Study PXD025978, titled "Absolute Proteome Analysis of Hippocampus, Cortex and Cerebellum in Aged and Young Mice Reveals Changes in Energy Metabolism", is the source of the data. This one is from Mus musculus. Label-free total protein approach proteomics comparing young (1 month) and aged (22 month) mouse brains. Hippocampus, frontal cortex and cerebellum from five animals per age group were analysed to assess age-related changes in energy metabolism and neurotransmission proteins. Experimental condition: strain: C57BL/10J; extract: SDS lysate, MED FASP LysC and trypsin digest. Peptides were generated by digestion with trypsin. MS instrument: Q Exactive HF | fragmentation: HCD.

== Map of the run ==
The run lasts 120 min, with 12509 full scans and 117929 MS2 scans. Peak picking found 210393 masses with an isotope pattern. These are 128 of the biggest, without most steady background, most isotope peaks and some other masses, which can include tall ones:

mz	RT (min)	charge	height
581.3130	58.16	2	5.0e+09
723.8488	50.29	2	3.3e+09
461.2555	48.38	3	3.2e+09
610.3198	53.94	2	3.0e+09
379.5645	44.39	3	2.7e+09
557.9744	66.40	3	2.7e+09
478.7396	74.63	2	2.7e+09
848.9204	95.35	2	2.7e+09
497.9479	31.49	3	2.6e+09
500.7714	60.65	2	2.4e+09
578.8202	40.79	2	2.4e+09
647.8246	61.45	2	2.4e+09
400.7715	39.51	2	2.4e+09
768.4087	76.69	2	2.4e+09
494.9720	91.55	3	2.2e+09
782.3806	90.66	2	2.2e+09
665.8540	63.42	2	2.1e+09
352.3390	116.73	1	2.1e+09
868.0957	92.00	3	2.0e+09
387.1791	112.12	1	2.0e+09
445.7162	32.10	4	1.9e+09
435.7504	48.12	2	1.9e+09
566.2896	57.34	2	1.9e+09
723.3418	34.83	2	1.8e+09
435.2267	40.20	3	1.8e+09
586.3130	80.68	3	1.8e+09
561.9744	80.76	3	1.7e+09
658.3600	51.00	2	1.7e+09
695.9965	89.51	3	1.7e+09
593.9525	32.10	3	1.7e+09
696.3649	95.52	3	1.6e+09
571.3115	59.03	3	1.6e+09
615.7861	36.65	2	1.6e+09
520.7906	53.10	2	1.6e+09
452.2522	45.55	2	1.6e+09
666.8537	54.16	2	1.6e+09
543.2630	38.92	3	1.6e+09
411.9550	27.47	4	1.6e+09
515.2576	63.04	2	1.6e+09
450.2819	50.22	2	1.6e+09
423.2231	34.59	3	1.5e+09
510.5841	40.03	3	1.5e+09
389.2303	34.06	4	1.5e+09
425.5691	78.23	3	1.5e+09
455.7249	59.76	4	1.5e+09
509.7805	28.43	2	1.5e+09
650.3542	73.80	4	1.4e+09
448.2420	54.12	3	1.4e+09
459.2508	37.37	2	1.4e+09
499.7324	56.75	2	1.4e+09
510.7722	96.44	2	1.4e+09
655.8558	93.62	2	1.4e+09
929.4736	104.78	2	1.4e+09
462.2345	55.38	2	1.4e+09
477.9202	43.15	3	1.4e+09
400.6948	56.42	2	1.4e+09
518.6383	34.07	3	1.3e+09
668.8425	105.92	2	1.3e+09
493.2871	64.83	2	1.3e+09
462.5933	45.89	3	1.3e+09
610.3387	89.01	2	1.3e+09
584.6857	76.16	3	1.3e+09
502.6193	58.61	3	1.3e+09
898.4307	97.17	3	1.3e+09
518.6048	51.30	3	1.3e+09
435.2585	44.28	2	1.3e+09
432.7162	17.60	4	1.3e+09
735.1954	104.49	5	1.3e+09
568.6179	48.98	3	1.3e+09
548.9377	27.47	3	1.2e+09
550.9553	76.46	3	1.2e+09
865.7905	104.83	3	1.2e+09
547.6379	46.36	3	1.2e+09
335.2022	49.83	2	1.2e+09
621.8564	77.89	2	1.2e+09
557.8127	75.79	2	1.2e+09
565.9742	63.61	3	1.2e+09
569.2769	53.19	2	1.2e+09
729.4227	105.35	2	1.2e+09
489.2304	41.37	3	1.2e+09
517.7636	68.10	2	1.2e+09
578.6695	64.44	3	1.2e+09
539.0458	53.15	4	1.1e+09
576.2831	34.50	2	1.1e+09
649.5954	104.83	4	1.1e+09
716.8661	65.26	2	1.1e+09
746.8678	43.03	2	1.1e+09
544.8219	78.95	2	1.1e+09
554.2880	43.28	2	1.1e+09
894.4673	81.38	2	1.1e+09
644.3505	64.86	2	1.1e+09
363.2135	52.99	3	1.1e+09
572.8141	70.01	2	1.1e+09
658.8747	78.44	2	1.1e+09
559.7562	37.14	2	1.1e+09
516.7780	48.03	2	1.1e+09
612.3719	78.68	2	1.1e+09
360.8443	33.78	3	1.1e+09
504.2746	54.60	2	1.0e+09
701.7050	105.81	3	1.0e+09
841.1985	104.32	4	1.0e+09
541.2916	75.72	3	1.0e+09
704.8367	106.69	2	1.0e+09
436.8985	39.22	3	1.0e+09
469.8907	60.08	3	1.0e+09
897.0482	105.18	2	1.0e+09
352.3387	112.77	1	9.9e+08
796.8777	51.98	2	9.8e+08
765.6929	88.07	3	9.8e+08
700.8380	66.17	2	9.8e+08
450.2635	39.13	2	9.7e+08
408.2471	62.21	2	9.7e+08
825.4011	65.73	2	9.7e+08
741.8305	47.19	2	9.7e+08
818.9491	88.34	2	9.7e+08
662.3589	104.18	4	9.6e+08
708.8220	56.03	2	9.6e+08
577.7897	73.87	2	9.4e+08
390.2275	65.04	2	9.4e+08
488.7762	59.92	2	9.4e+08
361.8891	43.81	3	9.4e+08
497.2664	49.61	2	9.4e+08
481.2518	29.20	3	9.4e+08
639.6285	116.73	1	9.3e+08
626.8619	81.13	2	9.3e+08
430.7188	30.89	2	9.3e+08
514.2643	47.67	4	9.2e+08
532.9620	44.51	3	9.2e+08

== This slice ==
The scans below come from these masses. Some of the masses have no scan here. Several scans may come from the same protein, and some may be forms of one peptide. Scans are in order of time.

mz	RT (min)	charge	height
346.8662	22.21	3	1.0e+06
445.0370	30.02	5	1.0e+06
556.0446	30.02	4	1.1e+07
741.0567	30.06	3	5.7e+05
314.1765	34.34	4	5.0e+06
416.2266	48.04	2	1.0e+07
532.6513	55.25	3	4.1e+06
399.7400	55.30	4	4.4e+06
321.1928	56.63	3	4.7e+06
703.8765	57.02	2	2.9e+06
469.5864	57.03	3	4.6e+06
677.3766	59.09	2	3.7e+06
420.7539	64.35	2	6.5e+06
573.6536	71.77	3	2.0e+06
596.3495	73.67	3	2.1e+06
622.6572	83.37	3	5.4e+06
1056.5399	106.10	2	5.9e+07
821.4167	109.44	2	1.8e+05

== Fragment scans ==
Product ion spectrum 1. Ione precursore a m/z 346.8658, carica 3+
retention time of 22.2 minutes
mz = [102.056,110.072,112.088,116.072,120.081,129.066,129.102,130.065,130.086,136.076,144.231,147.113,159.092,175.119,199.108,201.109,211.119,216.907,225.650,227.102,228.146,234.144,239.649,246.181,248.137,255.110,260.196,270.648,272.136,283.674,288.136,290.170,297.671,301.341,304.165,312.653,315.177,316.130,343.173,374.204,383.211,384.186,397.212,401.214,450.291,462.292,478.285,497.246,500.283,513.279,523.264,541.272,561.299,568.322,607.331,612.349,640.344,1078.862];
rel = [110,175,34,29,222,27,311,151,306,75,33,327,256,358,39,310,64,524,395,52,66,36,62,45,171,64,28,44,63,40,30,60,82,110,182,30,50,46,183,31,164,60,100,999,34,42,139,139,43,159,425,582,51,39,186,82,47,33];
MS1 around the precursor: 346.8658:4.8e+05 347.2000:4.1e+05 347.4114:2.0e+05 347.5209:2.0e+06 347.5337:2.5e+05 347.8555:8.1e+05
Assigned peaks: y1 +K (147.11), y2 +V (246.18), y4 +EW (561.30), b2 +AR (228.15), b4 +LH (478.29), b4++ (239.65), b5 +E (607.33), b5++ (304.17), b6++ +W (397.21), y1-H2O (129.10), y1-NH3 (130.09), b2-NH3 (211.12), a4 (450.29), E immonium (102.06), H immonium (110.07), R-NH3 immonium (112.09), W immonium (159.09)
Plausible peptides:
1. ARLHEWVK | near certain, 99%
Source protein: Constitutive coactivator of PPAR-gamma-like protein 1 (FAM120A, Q6A0A9)

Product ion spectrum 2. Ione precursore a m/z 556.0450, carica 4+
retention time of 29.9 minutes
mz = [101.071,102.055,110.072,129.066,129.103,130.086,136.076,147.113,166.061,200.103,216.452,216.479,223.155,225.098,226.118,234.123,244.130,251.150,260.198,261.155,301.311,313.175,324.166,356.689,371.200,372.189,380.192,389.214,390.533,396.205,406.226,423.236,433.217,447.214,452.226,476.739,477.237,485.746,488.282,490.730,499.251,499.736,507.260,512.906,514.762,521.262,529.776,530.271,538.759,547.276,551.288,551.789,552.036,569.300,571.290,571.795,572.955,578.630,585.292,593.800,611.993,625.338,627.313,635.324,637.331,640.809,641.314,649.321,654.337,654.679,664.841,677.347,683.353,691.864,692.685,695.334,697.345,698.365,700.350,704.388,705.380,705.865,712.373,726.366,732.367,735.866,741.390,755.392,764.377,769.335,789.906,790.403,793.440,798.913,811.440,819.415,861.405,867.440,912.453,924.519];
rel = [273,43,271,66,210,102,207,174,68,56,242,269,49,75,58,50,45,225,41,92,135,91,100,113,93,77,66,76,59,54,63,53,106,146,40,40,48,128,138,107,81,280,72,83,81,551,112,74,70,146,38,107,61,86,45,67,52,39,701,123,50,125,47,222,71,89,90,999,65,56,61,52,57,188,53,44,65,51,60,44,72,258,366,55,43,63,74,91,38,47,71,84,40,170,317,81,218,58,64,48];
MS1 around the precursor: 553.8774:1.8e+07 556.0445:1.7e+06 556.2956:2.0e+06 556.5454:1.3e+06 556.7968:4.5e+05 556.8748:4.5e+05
Assigned peaks: y1 +K (147.11), y2 +N (261.16), y3 +Q (389.21), y4 +V (488.28), y5 +H (625.34), y5++ (313.18), y6 +S (712.37), y6++ (356.69), y7 +V (811.44), y7++ (406.23), y8 +I (924.52), b8++ (485.75), b8+++ (324.17), b9++ +A (521.26), b10++ +Q (585.29), b10+++ (390.53), b11++ +Q (649.32), b11+++ (433.22), b12++ +I (705.87), b13++ +V (755.39), b14++ +S (798.91), b15++ +H (867.44), b15+++ (578.63), b17+++ +VQ (654.34), y1-H2O (129.10), y1-NH3 (130.09), y2-NH3 (244.13), y3-NH3 (372.19), y7-H2O (793.44), b8-H2O++ (476.74), b8-NH3++ (477.24), b11-NH3++ (640.81), b12-NH3++ (697.35), b14-H2O++ (789.91), b14-NH3++ (790.40), prec-NH3++++ (551.79), int(AQ) (200.10), int(SH) (225.10), int(VSHV) (423.24), int(SHVQ) (452.23), Q immonium (101.07), E immonium (102.06), H immonium (110.07), prec-NH3++++ isotope (552.04), b11-NH3++ isotope (641.31)
Plausible peptides:
1. RQGNERQTAQQIVSHVQNK | near certain, 99%
Source protein: Constitutive coactivator of PPAR-gamma-like protein 1 (FAM120A, Q6A0A9)

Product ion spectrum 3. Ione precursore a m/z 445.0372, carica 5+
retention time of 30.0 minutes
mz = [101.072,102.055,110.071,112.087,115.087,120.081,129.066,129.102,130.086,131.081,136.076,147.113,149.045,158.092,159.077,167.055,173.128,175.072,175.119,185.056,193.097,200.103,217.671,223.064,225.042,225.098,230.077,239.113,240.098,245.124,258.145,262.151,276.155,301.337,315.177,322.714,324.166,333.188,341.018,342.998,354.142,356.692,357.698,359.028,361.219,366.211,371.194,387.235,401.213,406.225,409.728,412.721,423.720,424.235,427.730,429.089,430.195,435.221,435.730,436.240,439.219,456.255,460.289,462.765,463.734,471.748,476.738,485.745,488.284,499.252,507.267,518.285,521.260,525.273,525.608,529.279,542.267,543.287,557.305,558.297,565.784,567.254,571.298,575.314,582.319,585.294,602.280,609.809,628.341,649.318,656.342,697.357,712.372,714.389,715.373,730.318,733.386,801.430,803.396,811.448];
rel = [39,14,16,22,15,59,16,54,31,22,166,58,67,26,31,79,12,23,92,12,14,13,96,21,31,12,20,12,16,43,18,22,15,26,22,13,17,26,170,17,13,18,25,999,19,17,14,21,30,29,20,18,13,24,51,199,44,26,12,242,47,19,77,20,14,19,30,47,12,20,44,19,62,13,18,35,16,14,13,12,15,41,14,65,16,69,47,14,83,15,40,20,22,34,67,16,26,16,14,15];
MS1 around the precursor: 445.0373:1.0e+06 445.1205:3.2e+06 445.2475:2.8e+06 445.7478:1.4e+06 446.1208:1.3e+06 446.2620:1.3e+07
The same neutral mass as scan 2, in a different charge state and at about the same time. The peaks in common include that scan's b10++, b11++, y1, y4, y6, y6++, y7 and y7++.
Assigned peaks: y1 +K (147.11), y2++ +N (131.08), y4 +VQ (488.28), y6 +SH (712.37), y6++ (356.69), y7 +V (811.45), y7++ (406.23), y8++ +I (462.77), b6++ (371.19), b7++ +Q (435.22), b8++ +T (485.75), b8+++ (324.17), b9++ +A (521.26), b10++ +Q (585.29), b11++ +Q (649.32), y1-H2O (129.10), y1-NH3 (130.09), y9-NH3++ (518.29), y10-NH3++ (582.32), b5-H2O (567.25), b8-H2O++ (476.74), b12-NH3++ (697.36), Q immonium (101.07), E immonium (102.06), H immonium (110.07), R-NH3 immonium (112.09)
Plausible peptides:
1. RQGNERQTAQQIVSHVQNK | very likely, 90%
Source protein: Constitutive coactivator of PPAR-gamma-like protein 1 (FAM120A, Q6A0A9)
Apparently also in the isolation window: SARDVVSR (2+), giving b2 (159.08), y1 (175.12), y2 (262.15), b3 (315.18), y3 (361.22), y4 (460.29), y5 (575.31), b6 (628.34), b7 (715.37)

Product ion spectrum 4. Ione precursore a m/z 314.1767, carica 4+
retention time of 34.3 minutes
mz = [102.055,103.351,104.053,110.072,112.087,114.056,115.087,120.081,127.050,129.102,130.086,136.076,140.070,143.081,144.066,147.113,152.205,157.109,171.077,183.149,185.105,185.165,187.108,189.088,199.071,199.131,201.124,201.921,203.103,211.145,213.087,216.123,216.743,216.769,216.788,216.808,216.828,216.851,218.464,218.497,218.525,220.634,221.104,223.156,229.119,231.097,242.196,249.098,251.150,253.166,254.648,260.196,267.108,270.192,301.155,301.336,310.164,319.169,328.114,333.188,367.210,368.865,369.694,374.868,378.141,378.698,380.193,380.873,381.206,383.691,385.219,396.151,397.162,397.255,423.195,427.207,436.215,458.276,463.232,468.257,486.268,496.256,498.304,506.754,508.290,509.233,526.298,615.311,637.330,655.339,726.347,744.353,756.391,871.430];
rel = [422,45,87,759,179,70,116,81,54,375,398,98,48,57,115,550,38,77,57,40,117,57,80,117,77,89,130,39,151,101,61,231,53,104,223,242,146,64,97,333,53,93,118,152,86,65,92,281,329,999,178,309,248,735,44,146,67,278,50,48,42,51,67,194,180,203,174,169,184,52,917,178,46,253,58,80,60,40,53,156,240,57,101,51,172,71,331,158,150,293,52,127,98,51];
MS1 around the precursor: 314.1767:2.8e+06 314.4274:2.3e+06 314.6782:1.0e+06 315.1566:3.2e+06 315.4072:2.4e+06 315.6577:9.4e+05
Assigned peaks: y1 +K (147.11), y2 +L (260.20), y3 +H (397.26), y3++ (199.13), y4 +E (526.30), y5 +E (655.34), y6 +T (756.39), y6++ (378.70), y7++ +D (436.22), y9+++ +RL (380.87), b2 +IR (270.19), b4 +LD (498.30), y1-H2O (129.10), y1-NH3 (130.09), y4-H2O (508.29), y4-H2O++ (254.65), y5-H2O (637.33), y5-H2O++ (319.17), y6-H2O++ (369.69), y7-H2O++ (427.21), b2-NH3 (253.17), a2 (242.20), int(LD-CO) (201.12), int(TE-CO) (203.10), int(TE-H2O) (213.09), int(HL-CO) (223.16), int(LD) (229.12), int(TE) (231.10), int(EH-H2O) (249.10), int(HL) (251.15), int(EH) (267.11), int(EEH-H2O) (378.14), int(EHL) (380.19), int(RLD) (385.22), int(EEH) (396.15), int(RLDT) (486.27), int(EEHL) (509.23), E immonium (102.06), H immonium (110.07), R-NH3 immonium (112.09), y9+++ isotope (381.21)
Plausible peptides:
1. IRLDTEEHLK | near certain, 99%
Source protein: Polyribonucleotide nucleotidyltransferase 1, mitochondrial (Pnpt1, Q8K1R3)

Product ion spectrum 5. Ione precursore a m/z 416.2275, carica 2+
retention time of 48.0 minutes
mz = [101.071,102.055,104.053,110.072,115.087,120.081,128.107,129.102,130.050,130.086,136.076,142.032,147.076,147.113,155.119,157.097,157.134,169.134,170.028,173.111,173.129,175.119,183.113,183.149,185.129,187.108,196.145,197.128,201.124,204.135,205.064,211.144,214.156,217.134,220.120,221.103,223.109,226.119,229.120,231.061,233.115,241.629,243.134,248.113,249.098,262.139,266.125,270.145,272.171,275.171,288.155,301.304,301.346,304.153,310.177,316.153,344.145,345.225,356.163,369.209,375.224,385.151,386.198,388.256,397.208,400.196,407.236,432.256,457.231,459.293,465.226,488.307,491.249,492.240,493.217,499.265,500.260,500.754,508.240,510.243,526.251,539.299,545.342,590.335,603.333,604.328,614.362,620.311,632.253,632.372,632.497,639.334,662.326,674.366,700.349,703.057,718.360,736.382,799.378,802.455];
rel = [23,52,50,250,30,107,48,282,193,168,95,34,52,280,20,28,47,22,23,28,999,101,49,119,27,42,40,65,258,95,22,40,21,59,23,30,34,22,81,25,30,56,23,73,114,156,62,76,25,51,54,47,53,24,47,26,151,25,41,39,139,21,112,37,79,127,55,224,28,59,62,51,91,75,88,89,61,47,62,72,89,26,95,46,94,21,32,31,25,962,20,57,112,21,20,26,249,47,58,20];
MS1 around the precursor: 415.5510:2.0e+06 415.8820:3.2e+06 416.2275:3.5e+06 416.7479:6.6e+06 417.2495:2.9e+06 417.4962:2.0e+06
Assigned peaks: y1 +K (147.11), y2 +D (262.14), y3 +L (375.22), y4 +I (488.31), y5 +D (603.33), y6 +D (718.36), b2 +ID (229.12), b3 +D (344.15), b4 +I (457.23), y1-H2O (129.10), y1-NH3 (130.09), y6-H2O (700.35), a2 (201.12), a3 (316.15)
Plausible peptides:
1. IDDILDK | toss-up, 60%
2. IDDLIDK | long shot, 35%
Source protein: Synapse-associated protein 1 (Syap1, Q9D5V6) (or a close relative)

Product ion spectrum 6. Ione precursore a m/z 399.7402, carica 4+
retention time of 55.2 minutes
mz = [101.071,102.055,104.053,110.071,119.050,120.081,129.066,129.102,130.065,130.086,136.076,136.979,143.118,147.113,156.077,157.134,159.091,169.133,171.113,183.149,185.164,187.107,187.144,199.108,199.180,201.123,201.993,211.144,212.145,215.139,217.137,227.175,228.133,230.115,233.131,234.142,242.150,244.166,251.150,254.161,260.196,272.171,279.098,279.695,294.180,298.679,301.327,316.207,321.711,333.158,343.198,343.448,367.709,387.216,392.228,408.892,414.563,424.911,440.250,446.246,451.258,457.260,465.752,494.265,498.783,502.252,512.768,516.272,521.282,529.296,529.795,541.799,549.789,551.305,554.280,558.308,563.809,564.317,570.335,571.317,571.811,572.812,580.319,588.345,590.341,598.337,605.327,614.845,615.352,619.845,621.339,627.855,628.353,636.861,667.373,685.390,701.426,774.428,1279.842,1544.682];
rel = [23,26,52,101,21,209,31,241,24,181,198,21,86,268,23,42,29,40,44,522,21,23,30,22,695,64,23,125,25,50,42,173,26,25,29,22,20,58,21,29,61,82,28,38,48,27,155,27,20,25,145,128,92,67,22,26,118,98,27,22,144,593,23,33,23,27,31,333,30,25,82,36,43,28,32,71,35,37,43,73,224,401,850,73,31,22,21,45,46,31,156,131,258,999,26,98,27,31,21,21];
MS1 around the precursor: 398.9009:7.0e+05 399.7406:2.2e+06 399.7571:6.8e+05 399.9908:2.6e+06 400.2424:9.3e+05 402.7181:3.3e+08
Assigned peaks: y1 +K (147.11), y2 +S (234.14), y5 +PRT (588.35), y6 +W (774.43), y8++ +QR (529.80), y9++ +T (580.32), y9+++ (387.22), y10++ +L (636.86), y10+++ (424.91), y11++ +P (685.39), y11+++ (457.26), y11++++ (343.20), b2 +LL (227.18), y1-H2O (129.10), y1-NH3 (130.09), y5-H2O (570.34), y5-NH3 (571.32), y8-NH3++ (521.28), y9-NH3++ (571.81), y10-H2O++ (627.86), y10-NH3++ (628.35), a2 (199.18), int(LP-CO) (183.15), int(LT-CO) (187.14), int(LP) (211.14), int(LT) (215.14), int(TQ) (230.12), int(PR) (254.16), int(PLTQ) (440.25), Q immonium (101.07), W immonium (159.09), int(LP) isotope (212.15), y11++++ isotope (343.45)
Plausible peptides:
1. LLPLTQRWPRTSK | near certain, 99%
Source protein: Mitochondrial uncoupling protein 4 (Slc25a27, Q9D6D0)

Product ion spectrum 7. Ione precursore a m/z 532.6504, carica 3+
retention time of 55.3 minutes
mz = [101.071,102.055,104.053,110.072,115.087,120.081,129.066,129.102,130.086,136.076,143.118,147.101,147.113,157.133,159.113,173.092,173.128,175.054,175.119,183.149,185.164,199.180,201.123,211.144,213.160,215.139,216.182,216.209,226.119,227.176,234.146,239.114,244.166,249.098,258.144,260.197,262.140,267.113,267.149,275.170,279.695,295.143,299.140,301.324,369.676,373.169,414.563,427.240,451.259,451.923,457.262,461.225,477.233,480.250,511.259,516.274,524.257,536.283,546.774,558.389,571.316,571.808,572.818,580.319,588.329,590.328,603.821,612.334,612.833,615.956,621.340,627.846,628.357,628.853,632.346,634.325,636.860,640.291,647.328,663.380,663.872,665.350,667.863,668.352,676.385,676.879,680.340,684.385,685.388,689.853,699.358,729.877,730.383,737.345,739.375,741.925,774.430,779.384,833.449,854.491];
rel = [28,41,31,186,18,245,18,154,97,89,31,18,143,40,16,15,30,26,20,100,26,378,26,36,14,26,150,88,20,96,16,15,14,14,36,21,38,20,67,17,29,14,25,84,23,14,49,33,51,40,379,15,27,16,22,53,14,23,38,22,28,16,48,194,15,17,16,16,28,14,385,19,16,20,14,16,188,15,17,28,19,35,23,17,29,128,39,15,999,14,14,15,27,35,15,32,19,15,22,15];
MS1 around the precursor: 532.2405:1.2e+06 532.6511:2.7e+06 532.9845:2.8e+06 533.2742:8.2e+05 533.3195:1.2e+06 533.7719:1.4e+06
Same neutral mass as scan 6, in a different charge state and at about the same time. The peaks in common include that scan's b2, y1, y2, y6, y9++, y10++, y11++ and y11+++.
Assigned peaks: y1 +K (147.11), y2 +S (234.15), y6 (774.43), y9++ +TQR (580.32), y10++ +L (636.86), y11++ +P (685.39), y11+++ (457.26), y12++ +L (741.93), b2 +LL (227.18), y1-H2O (129.10), y1-NH3 (130.09), y5-NH3 (571.32), y9-NH3++ (571.81), y10-NH3++ (628.36), y11-H2O++ (676.39), y11-NH3++ (676.88), a2 (199.18), int(LP-CO) (183.15), int(LP) (211.14), int(LT) (215.14), Q immonium (101.07), y10-NH3++ isotope (628.85)
Plausible peptides:
1. LLPLTQRWPRTSK | near certain, 99%
Source protein: Mitochondrial uncoupling protein 4 (Slc25a27, Q9D6D0)

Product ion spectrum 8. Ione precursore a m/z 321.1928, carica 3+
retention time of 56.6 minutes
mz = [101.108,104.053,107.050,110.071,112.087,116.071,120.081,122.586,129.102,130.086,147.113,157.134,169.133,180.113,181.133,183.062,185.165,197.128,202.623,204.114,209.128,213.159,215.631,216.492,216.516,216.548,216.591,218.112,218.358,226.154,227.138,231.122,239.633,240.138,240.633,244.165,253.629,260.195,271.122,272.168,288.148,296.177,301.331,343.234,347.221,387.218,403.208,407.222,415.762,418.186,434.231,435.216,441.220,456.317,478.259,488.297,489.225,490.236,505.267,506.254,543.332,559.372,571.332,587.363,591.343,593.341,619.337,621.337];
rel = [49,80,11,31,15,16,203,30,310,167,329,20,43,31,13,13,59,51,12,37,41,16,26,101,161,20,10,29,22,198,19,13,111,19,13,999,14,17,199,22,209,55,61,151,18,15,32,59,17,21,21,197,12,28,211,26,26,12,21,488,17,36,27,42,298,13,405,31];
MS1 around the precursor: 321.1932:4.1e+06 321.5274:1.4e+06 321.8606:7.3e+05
Assigned peaks: y1 +K (147.11), y2 +P (244.17), y2++ (122.59), y3 +V (343.23), y4 +L (456.32), y7++ +RFA (415.76), b2 +MR (288.15), b3 +F (435.22), b3++ (218.11), b4 +A (506.25), b4++ (253.63), b5 +L (619.34), y1-H2O (129.10), y1-NH3 (130.09), y2-H2O (226.15), y2-NH3 (227.14), b2-NH3 (271.12), b3-NH3 (418.19), b4-NH3 (489.23), a3 (407.22), a4 (478.26), a5 (591.34), int(VP-CO) (169.13), int(LV-CO) (185.17), int(VP) (197.13), int(LV) (213.16), int(RFAL) (488.30), K immonium (101.11), M immonium (104.05), R-NH3 immonium (112.09), F immonium (120.08)
Plausible peptides:
1. MRFALVPK | near certain, 99%
Source protein: Synapse-associated protein 1 (Syap1, Q9D5V6)

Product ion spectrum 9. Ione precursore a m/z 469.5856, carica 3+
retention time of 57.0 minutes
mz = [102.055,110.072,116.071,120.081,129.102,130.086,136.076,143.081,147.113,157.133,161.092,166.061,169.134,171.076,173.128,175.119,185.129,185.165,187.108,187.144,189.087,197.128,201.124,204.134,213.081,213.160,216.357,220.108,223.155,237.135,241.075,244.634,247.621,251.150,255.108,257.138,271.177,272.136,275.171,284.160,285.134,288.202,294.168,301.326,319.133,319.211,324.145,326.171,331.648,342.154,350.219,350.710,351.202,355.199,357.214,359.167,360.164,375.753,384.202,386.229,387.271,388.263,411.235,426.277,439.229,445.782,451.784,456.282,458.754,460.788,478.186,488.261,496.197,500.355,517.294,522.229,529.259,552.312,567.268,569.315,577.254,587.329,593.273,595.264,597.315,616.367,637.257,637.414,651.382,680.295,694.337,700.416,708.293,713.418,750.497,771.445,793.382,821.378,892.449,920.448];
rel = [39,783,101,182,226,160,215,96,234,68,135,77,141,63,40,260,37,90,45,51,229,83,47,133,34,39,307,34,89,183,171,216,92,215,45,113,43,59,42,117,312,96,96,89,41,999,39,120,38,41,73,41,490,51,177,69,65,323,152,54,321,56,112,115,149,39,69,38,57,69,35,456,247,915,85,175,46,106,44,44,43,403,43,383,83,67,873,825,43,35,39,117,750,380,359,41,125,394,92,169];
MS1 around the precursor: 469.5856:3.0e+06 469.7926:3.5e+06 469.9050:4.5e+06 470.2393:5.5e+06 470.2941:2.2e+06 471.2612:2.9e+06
Assigned peaks: y1 +K (147.11), y2 +Q (275.17), y4 +EL (517.29), y5 +V (616.37), y6 +P (713.42), y6++ (357.21), y8++ +VV (456.28), b2 +HC (241.08), b4++ +PS (213.08), b5 +A (496.20), b6 +V (595.26), b7 +V (694.34), y1-H2O (129.10), y1-NH3 (130.09), b5-H2O (478.19), b6-H2O (577.25), a6 (567.27), E immonium (102.06), H immonium (110.07)
Plausible peptides:
1. HCPSAVVPVELQK | near certain, 99%
Source protein: Constitutive coactivator of PPAR-gamma-like protein 1 (FAM120A, Q6A0A9)
Apparently also in the isolation window: DRSYDALVHFGK (3+), giving y2 (204.13), b2 (272.14), y3 (351.20), b3 (359.17), y4 (488.26), b4 (522.23), y5 (587.33), b5 (637.26), y6 (700.42), b6 (708.29), y7 (771.45), b7 (821.38), b8 (920.45)

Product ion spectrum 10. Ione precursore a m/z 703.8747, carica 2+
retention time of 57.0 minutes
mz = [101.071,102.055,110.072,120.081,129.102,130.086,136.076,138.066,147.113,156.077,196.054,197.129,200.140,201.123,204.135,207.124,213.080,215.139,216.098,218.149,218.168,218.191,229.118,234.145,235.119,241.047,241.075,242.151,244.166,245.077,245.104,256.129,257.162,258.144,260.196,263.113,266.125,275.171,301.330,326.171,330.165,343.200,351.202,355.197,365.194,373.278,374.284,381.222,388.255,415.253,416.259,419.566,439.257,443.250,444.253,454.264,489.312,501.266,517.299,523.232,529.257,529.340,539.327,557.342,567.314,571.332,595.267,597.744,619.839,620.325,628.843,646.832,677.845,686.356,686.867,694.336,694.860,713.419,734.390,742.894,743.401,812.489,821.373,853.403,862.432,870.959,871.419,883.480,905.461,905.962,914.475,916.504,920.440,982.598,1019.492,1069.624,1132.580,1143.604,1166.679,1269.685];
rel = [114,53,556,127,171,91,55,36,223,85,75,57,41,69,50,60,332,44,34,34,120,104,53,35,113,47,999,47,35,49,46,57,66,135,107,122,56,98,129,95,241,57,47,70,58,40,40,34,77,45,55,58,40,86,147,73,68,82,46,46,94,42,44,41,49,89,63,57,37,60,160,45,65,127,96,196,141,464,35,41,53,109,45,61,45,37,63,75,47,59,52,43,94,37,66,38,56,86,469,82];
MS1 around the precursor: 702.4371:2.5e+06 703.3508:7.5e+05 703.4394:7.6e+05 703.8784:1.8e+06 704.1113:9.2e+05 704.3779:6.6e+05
The same neutral mass as scan 9, in a different charge state and at about the same time. The peaks in common include scan 9's b2, b6, b7, y1, y2, y4 and y6.
Assigned peaks: y1 +K (147.11), y2 +Q (275.17), y3 +L (388.26), y4 +E (517.30), y6 +PV (713.42), y7 +V (812.49), y9 +AV (982.60), y10 +S (1069.62), y11 +P (1166.68), y12 +C (1269.69), b2 +HC (241.08), b6 (595.27), b7 +V (694.34), b10 +PVE (1019.49), b11 +L (1132.58), y1-H2O (129.10), y1-NH3 (130.09), y2-H2O (257.16), y2-NH3 (258.14), a2 (213.08), int(VP) (197.13), int(VE-CO) (201.12), int(VE) (229.12), int(LQ) (242.15), int(PSA) (256.13), int(PVE) (326.17), int(PSAV) (355.20), int(PVEL) (439.26), int(PSAVV) (454.26), int(PVELQ) (567.31), Q immonium (101.07), E immonium (102.06), H immonium (110.07)
Plausible peptides:
1. HCPSAVVPVELQK | near certain, 99%
Source protein: Constitutive coactivator of PPAR-gamma-like protein 1 (FAM120A, Q6A0A9)

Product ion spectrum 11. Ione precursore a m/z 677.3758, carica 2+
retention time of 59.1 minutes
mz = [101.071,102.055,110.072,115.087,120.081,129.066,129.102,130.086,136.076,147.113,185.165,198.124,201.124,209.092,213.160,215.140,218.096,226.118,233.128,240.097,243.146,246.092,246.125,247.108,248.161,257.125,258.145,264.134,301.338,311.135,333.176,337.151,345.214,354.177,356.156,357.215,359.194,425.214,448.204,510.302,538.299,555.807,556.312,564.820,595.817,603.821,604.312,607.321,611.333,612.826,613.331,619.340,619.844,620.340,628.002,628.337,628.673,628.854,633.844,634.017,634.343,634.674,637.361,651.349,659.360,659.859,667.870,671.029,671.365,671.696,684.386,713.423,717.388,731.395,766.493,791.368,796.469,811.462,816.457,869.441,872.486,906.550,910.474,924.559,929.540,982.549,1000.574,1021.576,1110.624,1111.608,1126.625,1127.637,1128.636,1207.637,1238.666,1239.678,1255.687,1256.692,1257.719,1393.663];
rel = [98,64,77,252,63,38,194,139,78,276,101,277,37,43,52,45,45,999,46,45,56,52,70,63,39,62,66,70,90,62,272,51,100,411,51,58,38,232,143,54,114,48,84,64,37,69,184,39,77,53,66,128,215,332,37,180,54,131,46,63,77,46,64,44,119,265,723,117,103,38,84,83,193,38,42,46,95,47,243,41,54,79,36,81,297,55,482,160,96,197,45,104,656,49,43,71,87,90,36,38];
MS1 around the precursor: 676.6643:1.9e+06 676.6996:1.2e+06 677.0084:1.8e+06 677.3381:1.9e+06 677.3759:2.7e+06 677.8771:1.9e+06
Assigned peaks: y1 +K (147.11), y3 +GE (333.18), y4 +D (448.20), y6 +IR (717.39), y6++ (359.19), y7 +V (816.46), y8 +L (929.54), y9 +A (1000.57), y10 +Q (1128.64), y10++ (564.82), y11 +Q (1256.69), y11++ (628.85), b2 +PQ (226.12), b3 +Q (354.18), b4 +A (425.21), b5 +L (538.30), b6 +V (637.36), b8 +IR (906.55), b9 +D (1021.58), b11 +GE (1207.64), y1-H2O (129.10), y1-NH3 (130.09), y2-H2O (258.15), y10-H2O (1110.62), y10-NH3 (1111.61), y10-NH3++ (556.31), y11-NH3 (1239.68), y11-H2O++ (619.84), b2-NH3 (209.09), b3-NH3 (337.15), b6-NH3 (620.34), b11-NH3++ (595.82), a2 (198.12), a5 (510.30), int(LV-CO) (185.17), int(LV) (213.16), int(QQ) (257.13), Q immonium (101.07), E immonium (102.06)
Plausible peptides:
1. PQQALVIRDGEK | near certain, 99%
Source protein: Sodium/potassium-transporting ATPase subunit alpha-4 (Atp1a4, Q9WV27)

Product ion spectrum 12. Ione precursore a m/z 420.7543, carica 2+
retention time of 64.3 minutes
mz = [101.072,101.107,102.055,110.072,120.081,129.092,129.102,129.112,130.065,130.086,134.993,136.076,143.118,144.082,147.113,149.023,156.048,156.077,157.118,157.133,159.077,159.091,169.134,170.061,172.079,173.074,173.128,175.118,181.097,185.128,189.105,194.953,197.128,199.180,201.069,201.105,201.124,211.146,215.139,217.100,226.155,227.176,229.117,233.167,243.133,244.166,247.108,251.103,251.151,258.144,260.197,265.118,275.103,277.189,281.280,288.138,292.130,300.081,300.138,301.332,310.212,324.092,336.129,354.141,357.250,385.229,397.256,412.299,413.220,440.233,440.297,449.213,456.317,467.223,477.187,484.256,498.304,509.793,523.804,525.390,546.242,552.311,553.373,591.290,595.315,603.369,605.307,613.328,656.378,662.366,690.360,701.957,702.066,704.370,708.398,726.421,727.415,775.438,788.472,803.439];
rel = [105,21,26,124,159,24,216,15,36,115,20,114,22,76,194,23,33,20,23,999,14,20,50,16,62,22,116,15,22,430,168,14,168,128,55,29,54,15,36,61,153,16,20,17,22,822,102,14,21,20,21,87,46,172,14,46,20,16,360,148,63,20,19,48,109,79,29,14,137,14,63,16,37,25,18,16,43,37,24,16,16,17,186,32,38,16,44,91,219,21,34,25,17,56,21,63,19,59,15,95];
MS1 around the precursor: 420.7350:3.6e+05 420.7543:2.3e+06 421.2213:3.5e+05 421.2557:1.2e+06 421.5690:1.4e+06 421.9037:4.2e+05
Assigned peaks: y1 +K (147.11), y2 +P (244.17), y3 +I (357.25), y4 +V (456.32), y5 +P (553.37), y5++ (277.19), y6 +C (656.38), b2 +AL (185.13), b3 +C (288.14), b5 +PV (484.26), y1-H2O (129.10), y1-NH3 (130.09), y2-H2O (226.16), a2 (157.13), int(PV-CO) (169.13), int(CP-CO) (173.07), int(LC-CO) (189.11), int(PV) (197.13), int(CP) (201.07), int(IP) (211.15), int(LC) (217.10), int(CPV) (300.14), int(PVI) (310.21), int(LCPV) (413.22), K immonium (101.11)
Plausible peptides:
1. ALCPVIPK | near certain, 99%
Source protein: Polyribonucleotide nucleotidyltransferase 1, mitochondrial (Pnpt1, Q8K1R3)

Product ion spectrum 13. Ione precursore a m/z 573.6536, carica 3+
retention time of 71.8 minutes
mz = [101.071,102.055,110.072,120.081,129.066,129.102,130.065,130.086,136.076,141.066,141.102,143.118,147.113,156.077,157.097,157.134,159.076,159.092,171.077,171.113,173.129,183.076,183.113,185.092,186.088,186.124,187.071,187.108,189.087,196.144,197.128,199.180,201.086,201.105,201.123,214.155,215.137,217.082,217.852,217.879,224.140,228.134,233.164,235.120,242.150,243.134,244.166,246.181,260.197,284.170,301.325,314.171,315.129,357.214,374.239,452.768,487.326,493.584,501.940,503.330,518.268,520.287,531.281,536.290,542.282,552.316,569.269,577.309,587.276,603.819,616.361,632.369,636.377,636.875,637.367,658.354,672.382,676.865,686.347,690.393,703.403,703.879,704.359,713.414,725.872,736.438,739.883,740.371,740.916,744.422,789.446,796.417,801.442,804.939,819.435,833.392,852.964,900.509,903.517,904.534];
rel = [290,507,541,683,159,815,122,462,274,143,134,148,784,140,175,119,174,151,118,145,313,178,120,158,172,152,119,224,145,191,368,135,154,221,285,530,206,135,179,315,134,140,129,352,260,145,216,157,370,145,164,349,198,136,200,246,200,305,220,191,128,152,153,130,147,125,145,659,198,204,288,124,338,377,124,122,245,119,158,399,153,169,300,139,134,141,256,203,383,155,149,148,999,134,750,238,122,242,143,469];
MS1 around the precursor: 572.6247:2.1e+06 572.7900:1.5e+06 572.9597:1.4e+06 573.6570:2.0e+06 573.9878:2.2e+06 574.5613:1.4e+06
Assigned peaks: y1 +K (147.11), y2 +V (246.18), y3 +Q (374.24), y4 +I (487.33), y4++ (244.17), y5 +E (616.36), y6 +Q (744.42), y7 +G (801.44), y8 +V (900.51), b2 +HP (235.12), b5 +TAL (520.29), b6 +G (577.31), b7 +L (690.39), b8 +E (819.44), y1-H2O (129.10), y1-NH3 (130.09), y3-NH3 (357.21), b7-H2O (672.38), int(ALG) (242.15), int(GQE) (315.13), Q immonium (101.07), E immonium (102.06), H immonium (110.07)
Plausible peptides:
1. HPTALGLEVGQEIQVK | near certain, 99%
Source protein: Polyribonucleotide nucleotidyltransferase 1, mitochondrial (Pnpt1, Q8K1R3)

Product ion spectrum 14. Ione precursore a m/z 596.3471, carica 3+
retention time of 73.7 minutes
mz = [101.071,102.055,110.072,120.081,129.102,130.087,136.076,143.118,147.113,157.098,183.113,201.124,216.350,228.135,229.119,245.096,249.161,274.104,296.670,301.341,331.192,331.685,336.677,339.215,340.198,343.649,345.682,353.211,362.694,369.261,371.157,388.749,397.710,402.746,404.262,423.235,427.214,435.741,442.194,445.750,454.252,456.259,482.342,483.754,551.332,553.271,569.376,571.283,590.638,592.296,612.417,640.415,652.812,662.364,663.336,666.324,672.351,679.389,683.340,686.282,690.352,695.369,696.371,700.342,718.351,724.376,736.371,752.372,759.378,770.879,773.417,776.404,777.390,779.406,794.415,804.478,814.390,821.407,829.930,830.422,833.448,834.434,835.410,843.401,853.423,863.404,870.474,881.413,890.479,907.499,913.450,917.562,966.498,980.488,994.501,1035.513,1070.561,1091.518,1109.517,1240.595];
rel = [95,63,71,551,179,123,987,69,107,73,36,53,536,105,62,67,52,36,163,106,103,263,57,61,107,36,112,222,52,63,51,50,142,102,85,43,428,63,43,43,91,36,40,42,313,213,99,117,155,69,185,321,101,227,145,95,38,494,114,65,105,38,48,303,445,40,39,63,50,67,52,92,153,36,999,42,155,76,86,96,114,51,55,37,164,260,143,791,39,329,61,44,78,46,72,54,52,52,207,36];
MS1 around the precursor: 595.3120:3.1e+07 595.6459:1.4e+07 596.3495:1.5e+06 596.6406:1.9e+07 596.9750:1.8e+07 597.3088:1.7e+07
Assigned peaks: y1 +K (147.11), y7 (773.42), y8 +P (870.47), y8++ (435.74), b5++ (296.67), b6++ +L (353.21), b7 +V (804.48), b7++ (402.75), b8 +L (917.56), y1-H2O (129.10), y1-NH3 (130.09), b2-NH3++ (120.08), Q immonium (101.07), H immonium (110.07)
Plausible peptides:
1. VRAHQLVLPPCDVVIK | very likely, 90%
Source protein: Constitutive coactivator of PPAR-gamma-like protein 1 (FAM120A, Q6A0A9) (or a close relative)
Apparently also in the isolation window: EGLRDFYLDQFRTK (3+), giving y3 (404.26), b4 (456.26), y4 (551.33), b5 (571.28), y5 (679.39), b6 (718.35), y6 (794.42), b7 (881.41), y7 (907.50), b8 (994.50), y8 (1070.56), b9 (1109.52)

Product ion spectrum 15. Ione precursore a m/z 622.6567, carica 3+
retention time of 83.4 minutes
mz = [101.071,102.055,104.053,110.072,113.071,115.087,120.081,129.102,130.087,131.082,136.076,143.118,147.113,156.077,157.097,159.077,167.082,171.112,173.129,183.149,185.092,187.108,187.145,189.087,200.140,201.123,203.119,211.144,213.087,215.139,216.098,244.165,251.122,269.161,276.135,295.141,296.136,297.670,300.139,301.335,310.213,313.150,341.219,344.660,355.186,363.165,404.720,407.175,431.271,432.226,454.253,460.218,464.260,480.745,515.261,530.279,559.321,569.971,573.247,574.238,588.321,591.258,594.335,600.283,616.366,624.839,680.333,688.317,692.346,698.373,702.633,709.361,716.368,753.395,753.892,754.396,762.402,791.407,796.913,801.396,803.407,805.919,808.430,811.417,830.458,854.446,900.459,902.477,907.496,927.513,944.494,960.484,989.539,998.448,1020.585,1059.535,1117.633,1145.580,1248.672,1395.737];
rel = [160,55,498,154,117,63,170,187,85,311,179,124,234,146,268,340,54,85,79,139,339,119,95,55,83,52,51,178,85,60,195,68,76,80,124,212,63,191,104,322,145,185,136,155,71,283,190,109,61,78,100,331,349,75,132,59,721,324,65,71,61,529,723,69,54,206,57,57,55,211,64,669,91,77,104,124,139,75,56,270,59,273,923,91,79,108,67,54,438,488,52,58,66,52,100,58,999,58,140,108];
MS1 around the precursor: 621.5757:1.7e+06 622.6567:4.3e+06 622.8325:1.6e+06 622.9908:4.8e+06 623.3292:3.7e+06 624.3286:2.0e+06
Assigned peaks: y1 +K (147.11), y3 +RQ (431.27), y4 +Y (594.34), y4++ (297.67), y5 +D (709.36), y5++ (355.19), y6 +V (808.43), y6++ (404.72), y7 +V (907.50), y7++ (454.25), y8 +L (1020.59), y9 +P (1117.63), y9++ (559.32), y10 +M (1248.67), y10++ (624.84), y11 +F (1395.74), y11++ (698.37), y12++ +Q (762.40), y13++ +S (805.92), y14++ +P (854.45), y14+++ (569.97), b2 +AS (159.08), y1-H2O (129.10), y1-NH3 (130.09), y6-NH3 (791.41), y12-H2O++ (753.40), y12-NH3++ (753.89), y13-H2O++ (796.91), b6-H2O (600.28), a2 (131.08), int(SP-CO) (157.10), int(SP-H2O) (167.08), int(PL-CO) (183.15), int(SP) (185.09), int(PL) (211.14), int(SQ) (216.10), int(QF) (276.14), int(PSQ-H2O) (295.14), int(PLV) (310.21), int(PSQ) (313.15), int(SQF) (363.17), int(QFM) (407.18), int(PSQF) (460.22), int(PSQFM) (591.26), Q immonium (101.07), M immonium (104.05), F immonium (120.08), Y immonium (136.08), y12-NH3++ isotope (754.40)
Plausible peptides:
1. ASPSQFMPLVVDYRQK | near certain, 99%
Source protein: Polyribonucleotide nucleotidyltransferase 1, mitochondrial (Pnpt1, Q8K1R3)

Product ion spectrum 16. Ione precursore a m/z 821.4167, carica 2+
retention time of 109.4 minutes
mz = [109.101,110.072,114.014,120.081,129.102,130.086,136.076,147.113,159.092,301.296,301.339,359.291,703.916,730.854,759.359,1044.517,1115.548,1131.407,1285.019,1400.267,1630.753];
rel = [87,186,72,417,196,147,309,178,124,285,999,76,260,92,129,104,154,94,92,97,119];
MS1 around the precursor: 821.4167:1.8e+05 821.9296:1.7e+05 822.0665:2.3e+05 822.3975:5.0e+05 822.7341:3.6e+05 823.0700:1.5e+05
Assigned peaks: no ion series assigned
Plausible peptides: no peptide assigned

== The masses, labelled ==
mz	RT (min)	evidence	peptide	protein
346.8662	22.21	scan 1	ARLHEWVK	FAM120A
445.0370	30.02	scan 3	RQGNERQTAQQIVSHVQNK	FAM120A
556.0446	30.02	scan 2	RQGNERQTAQQIVSHVQNK	FAM120A
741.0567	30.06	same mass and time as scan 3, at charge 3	RQGNERQTAQQIVSHVQNK	FAM120A
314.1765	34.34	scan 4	IRLDTEEHLK	Pnpt1
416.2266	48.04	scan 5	IDDILDK (I or L uncertain)	Syap1 (or a close relative)
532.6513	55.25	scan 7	LLPLTQRWPRTSK	Slc25a27
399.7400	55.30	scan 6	LLPLTQRWPRTSK	Slc25a27
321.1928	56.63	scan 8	MRFALVPK	Syap1
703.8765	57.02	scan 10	HCPSAVVPVELQK	FAM120A
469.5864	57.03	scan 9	HCPSAVVPVELQK	FAM120A
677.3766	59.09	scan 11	PQQALVIRDGEK	Atp1a4
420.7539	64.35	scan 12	ALCPVIPK	Pnpt1
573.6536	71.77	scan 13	HPTALGLEVGQEIQVK	Pnpt1
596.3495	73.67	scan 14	VRAHQLVLPPCDVVIK	FAM120A (or a close relative)
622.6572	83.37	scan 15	ASPSQFMPLVVDYRQK	Pnpt1
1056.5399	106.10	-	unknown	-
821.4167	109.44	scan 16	unknown	-

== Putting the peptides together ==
- Scans 1, 2, 3, 9, 10 and 14: 4 peptides of Constitutive coactivator of PPAR-gamma-like protein 1 (FAM120A, Q6A0A9). These scans cover residues 13-25, 103-129 and 269-284 of its 1112 residues. 1 of the peptides could also come from a close relative.
- Scans 4, 12, 13 and 15: 4 peptides of Polyribonucleotide nucleotidyltransferase 1, mitochondrial (Pnpt1, Q8K1R3). These scans cover residues 90-105, 316-325, 457-464 and 719-734 of its 783 residues.
- Scans 5 and 8: 2 peptides of Synapse-associated protein 1 (Syap1, Q9D5V6). These scans cover residues 106-112 and 198-205 of its 365 residues. 1 of the peptides could also come from a close relative.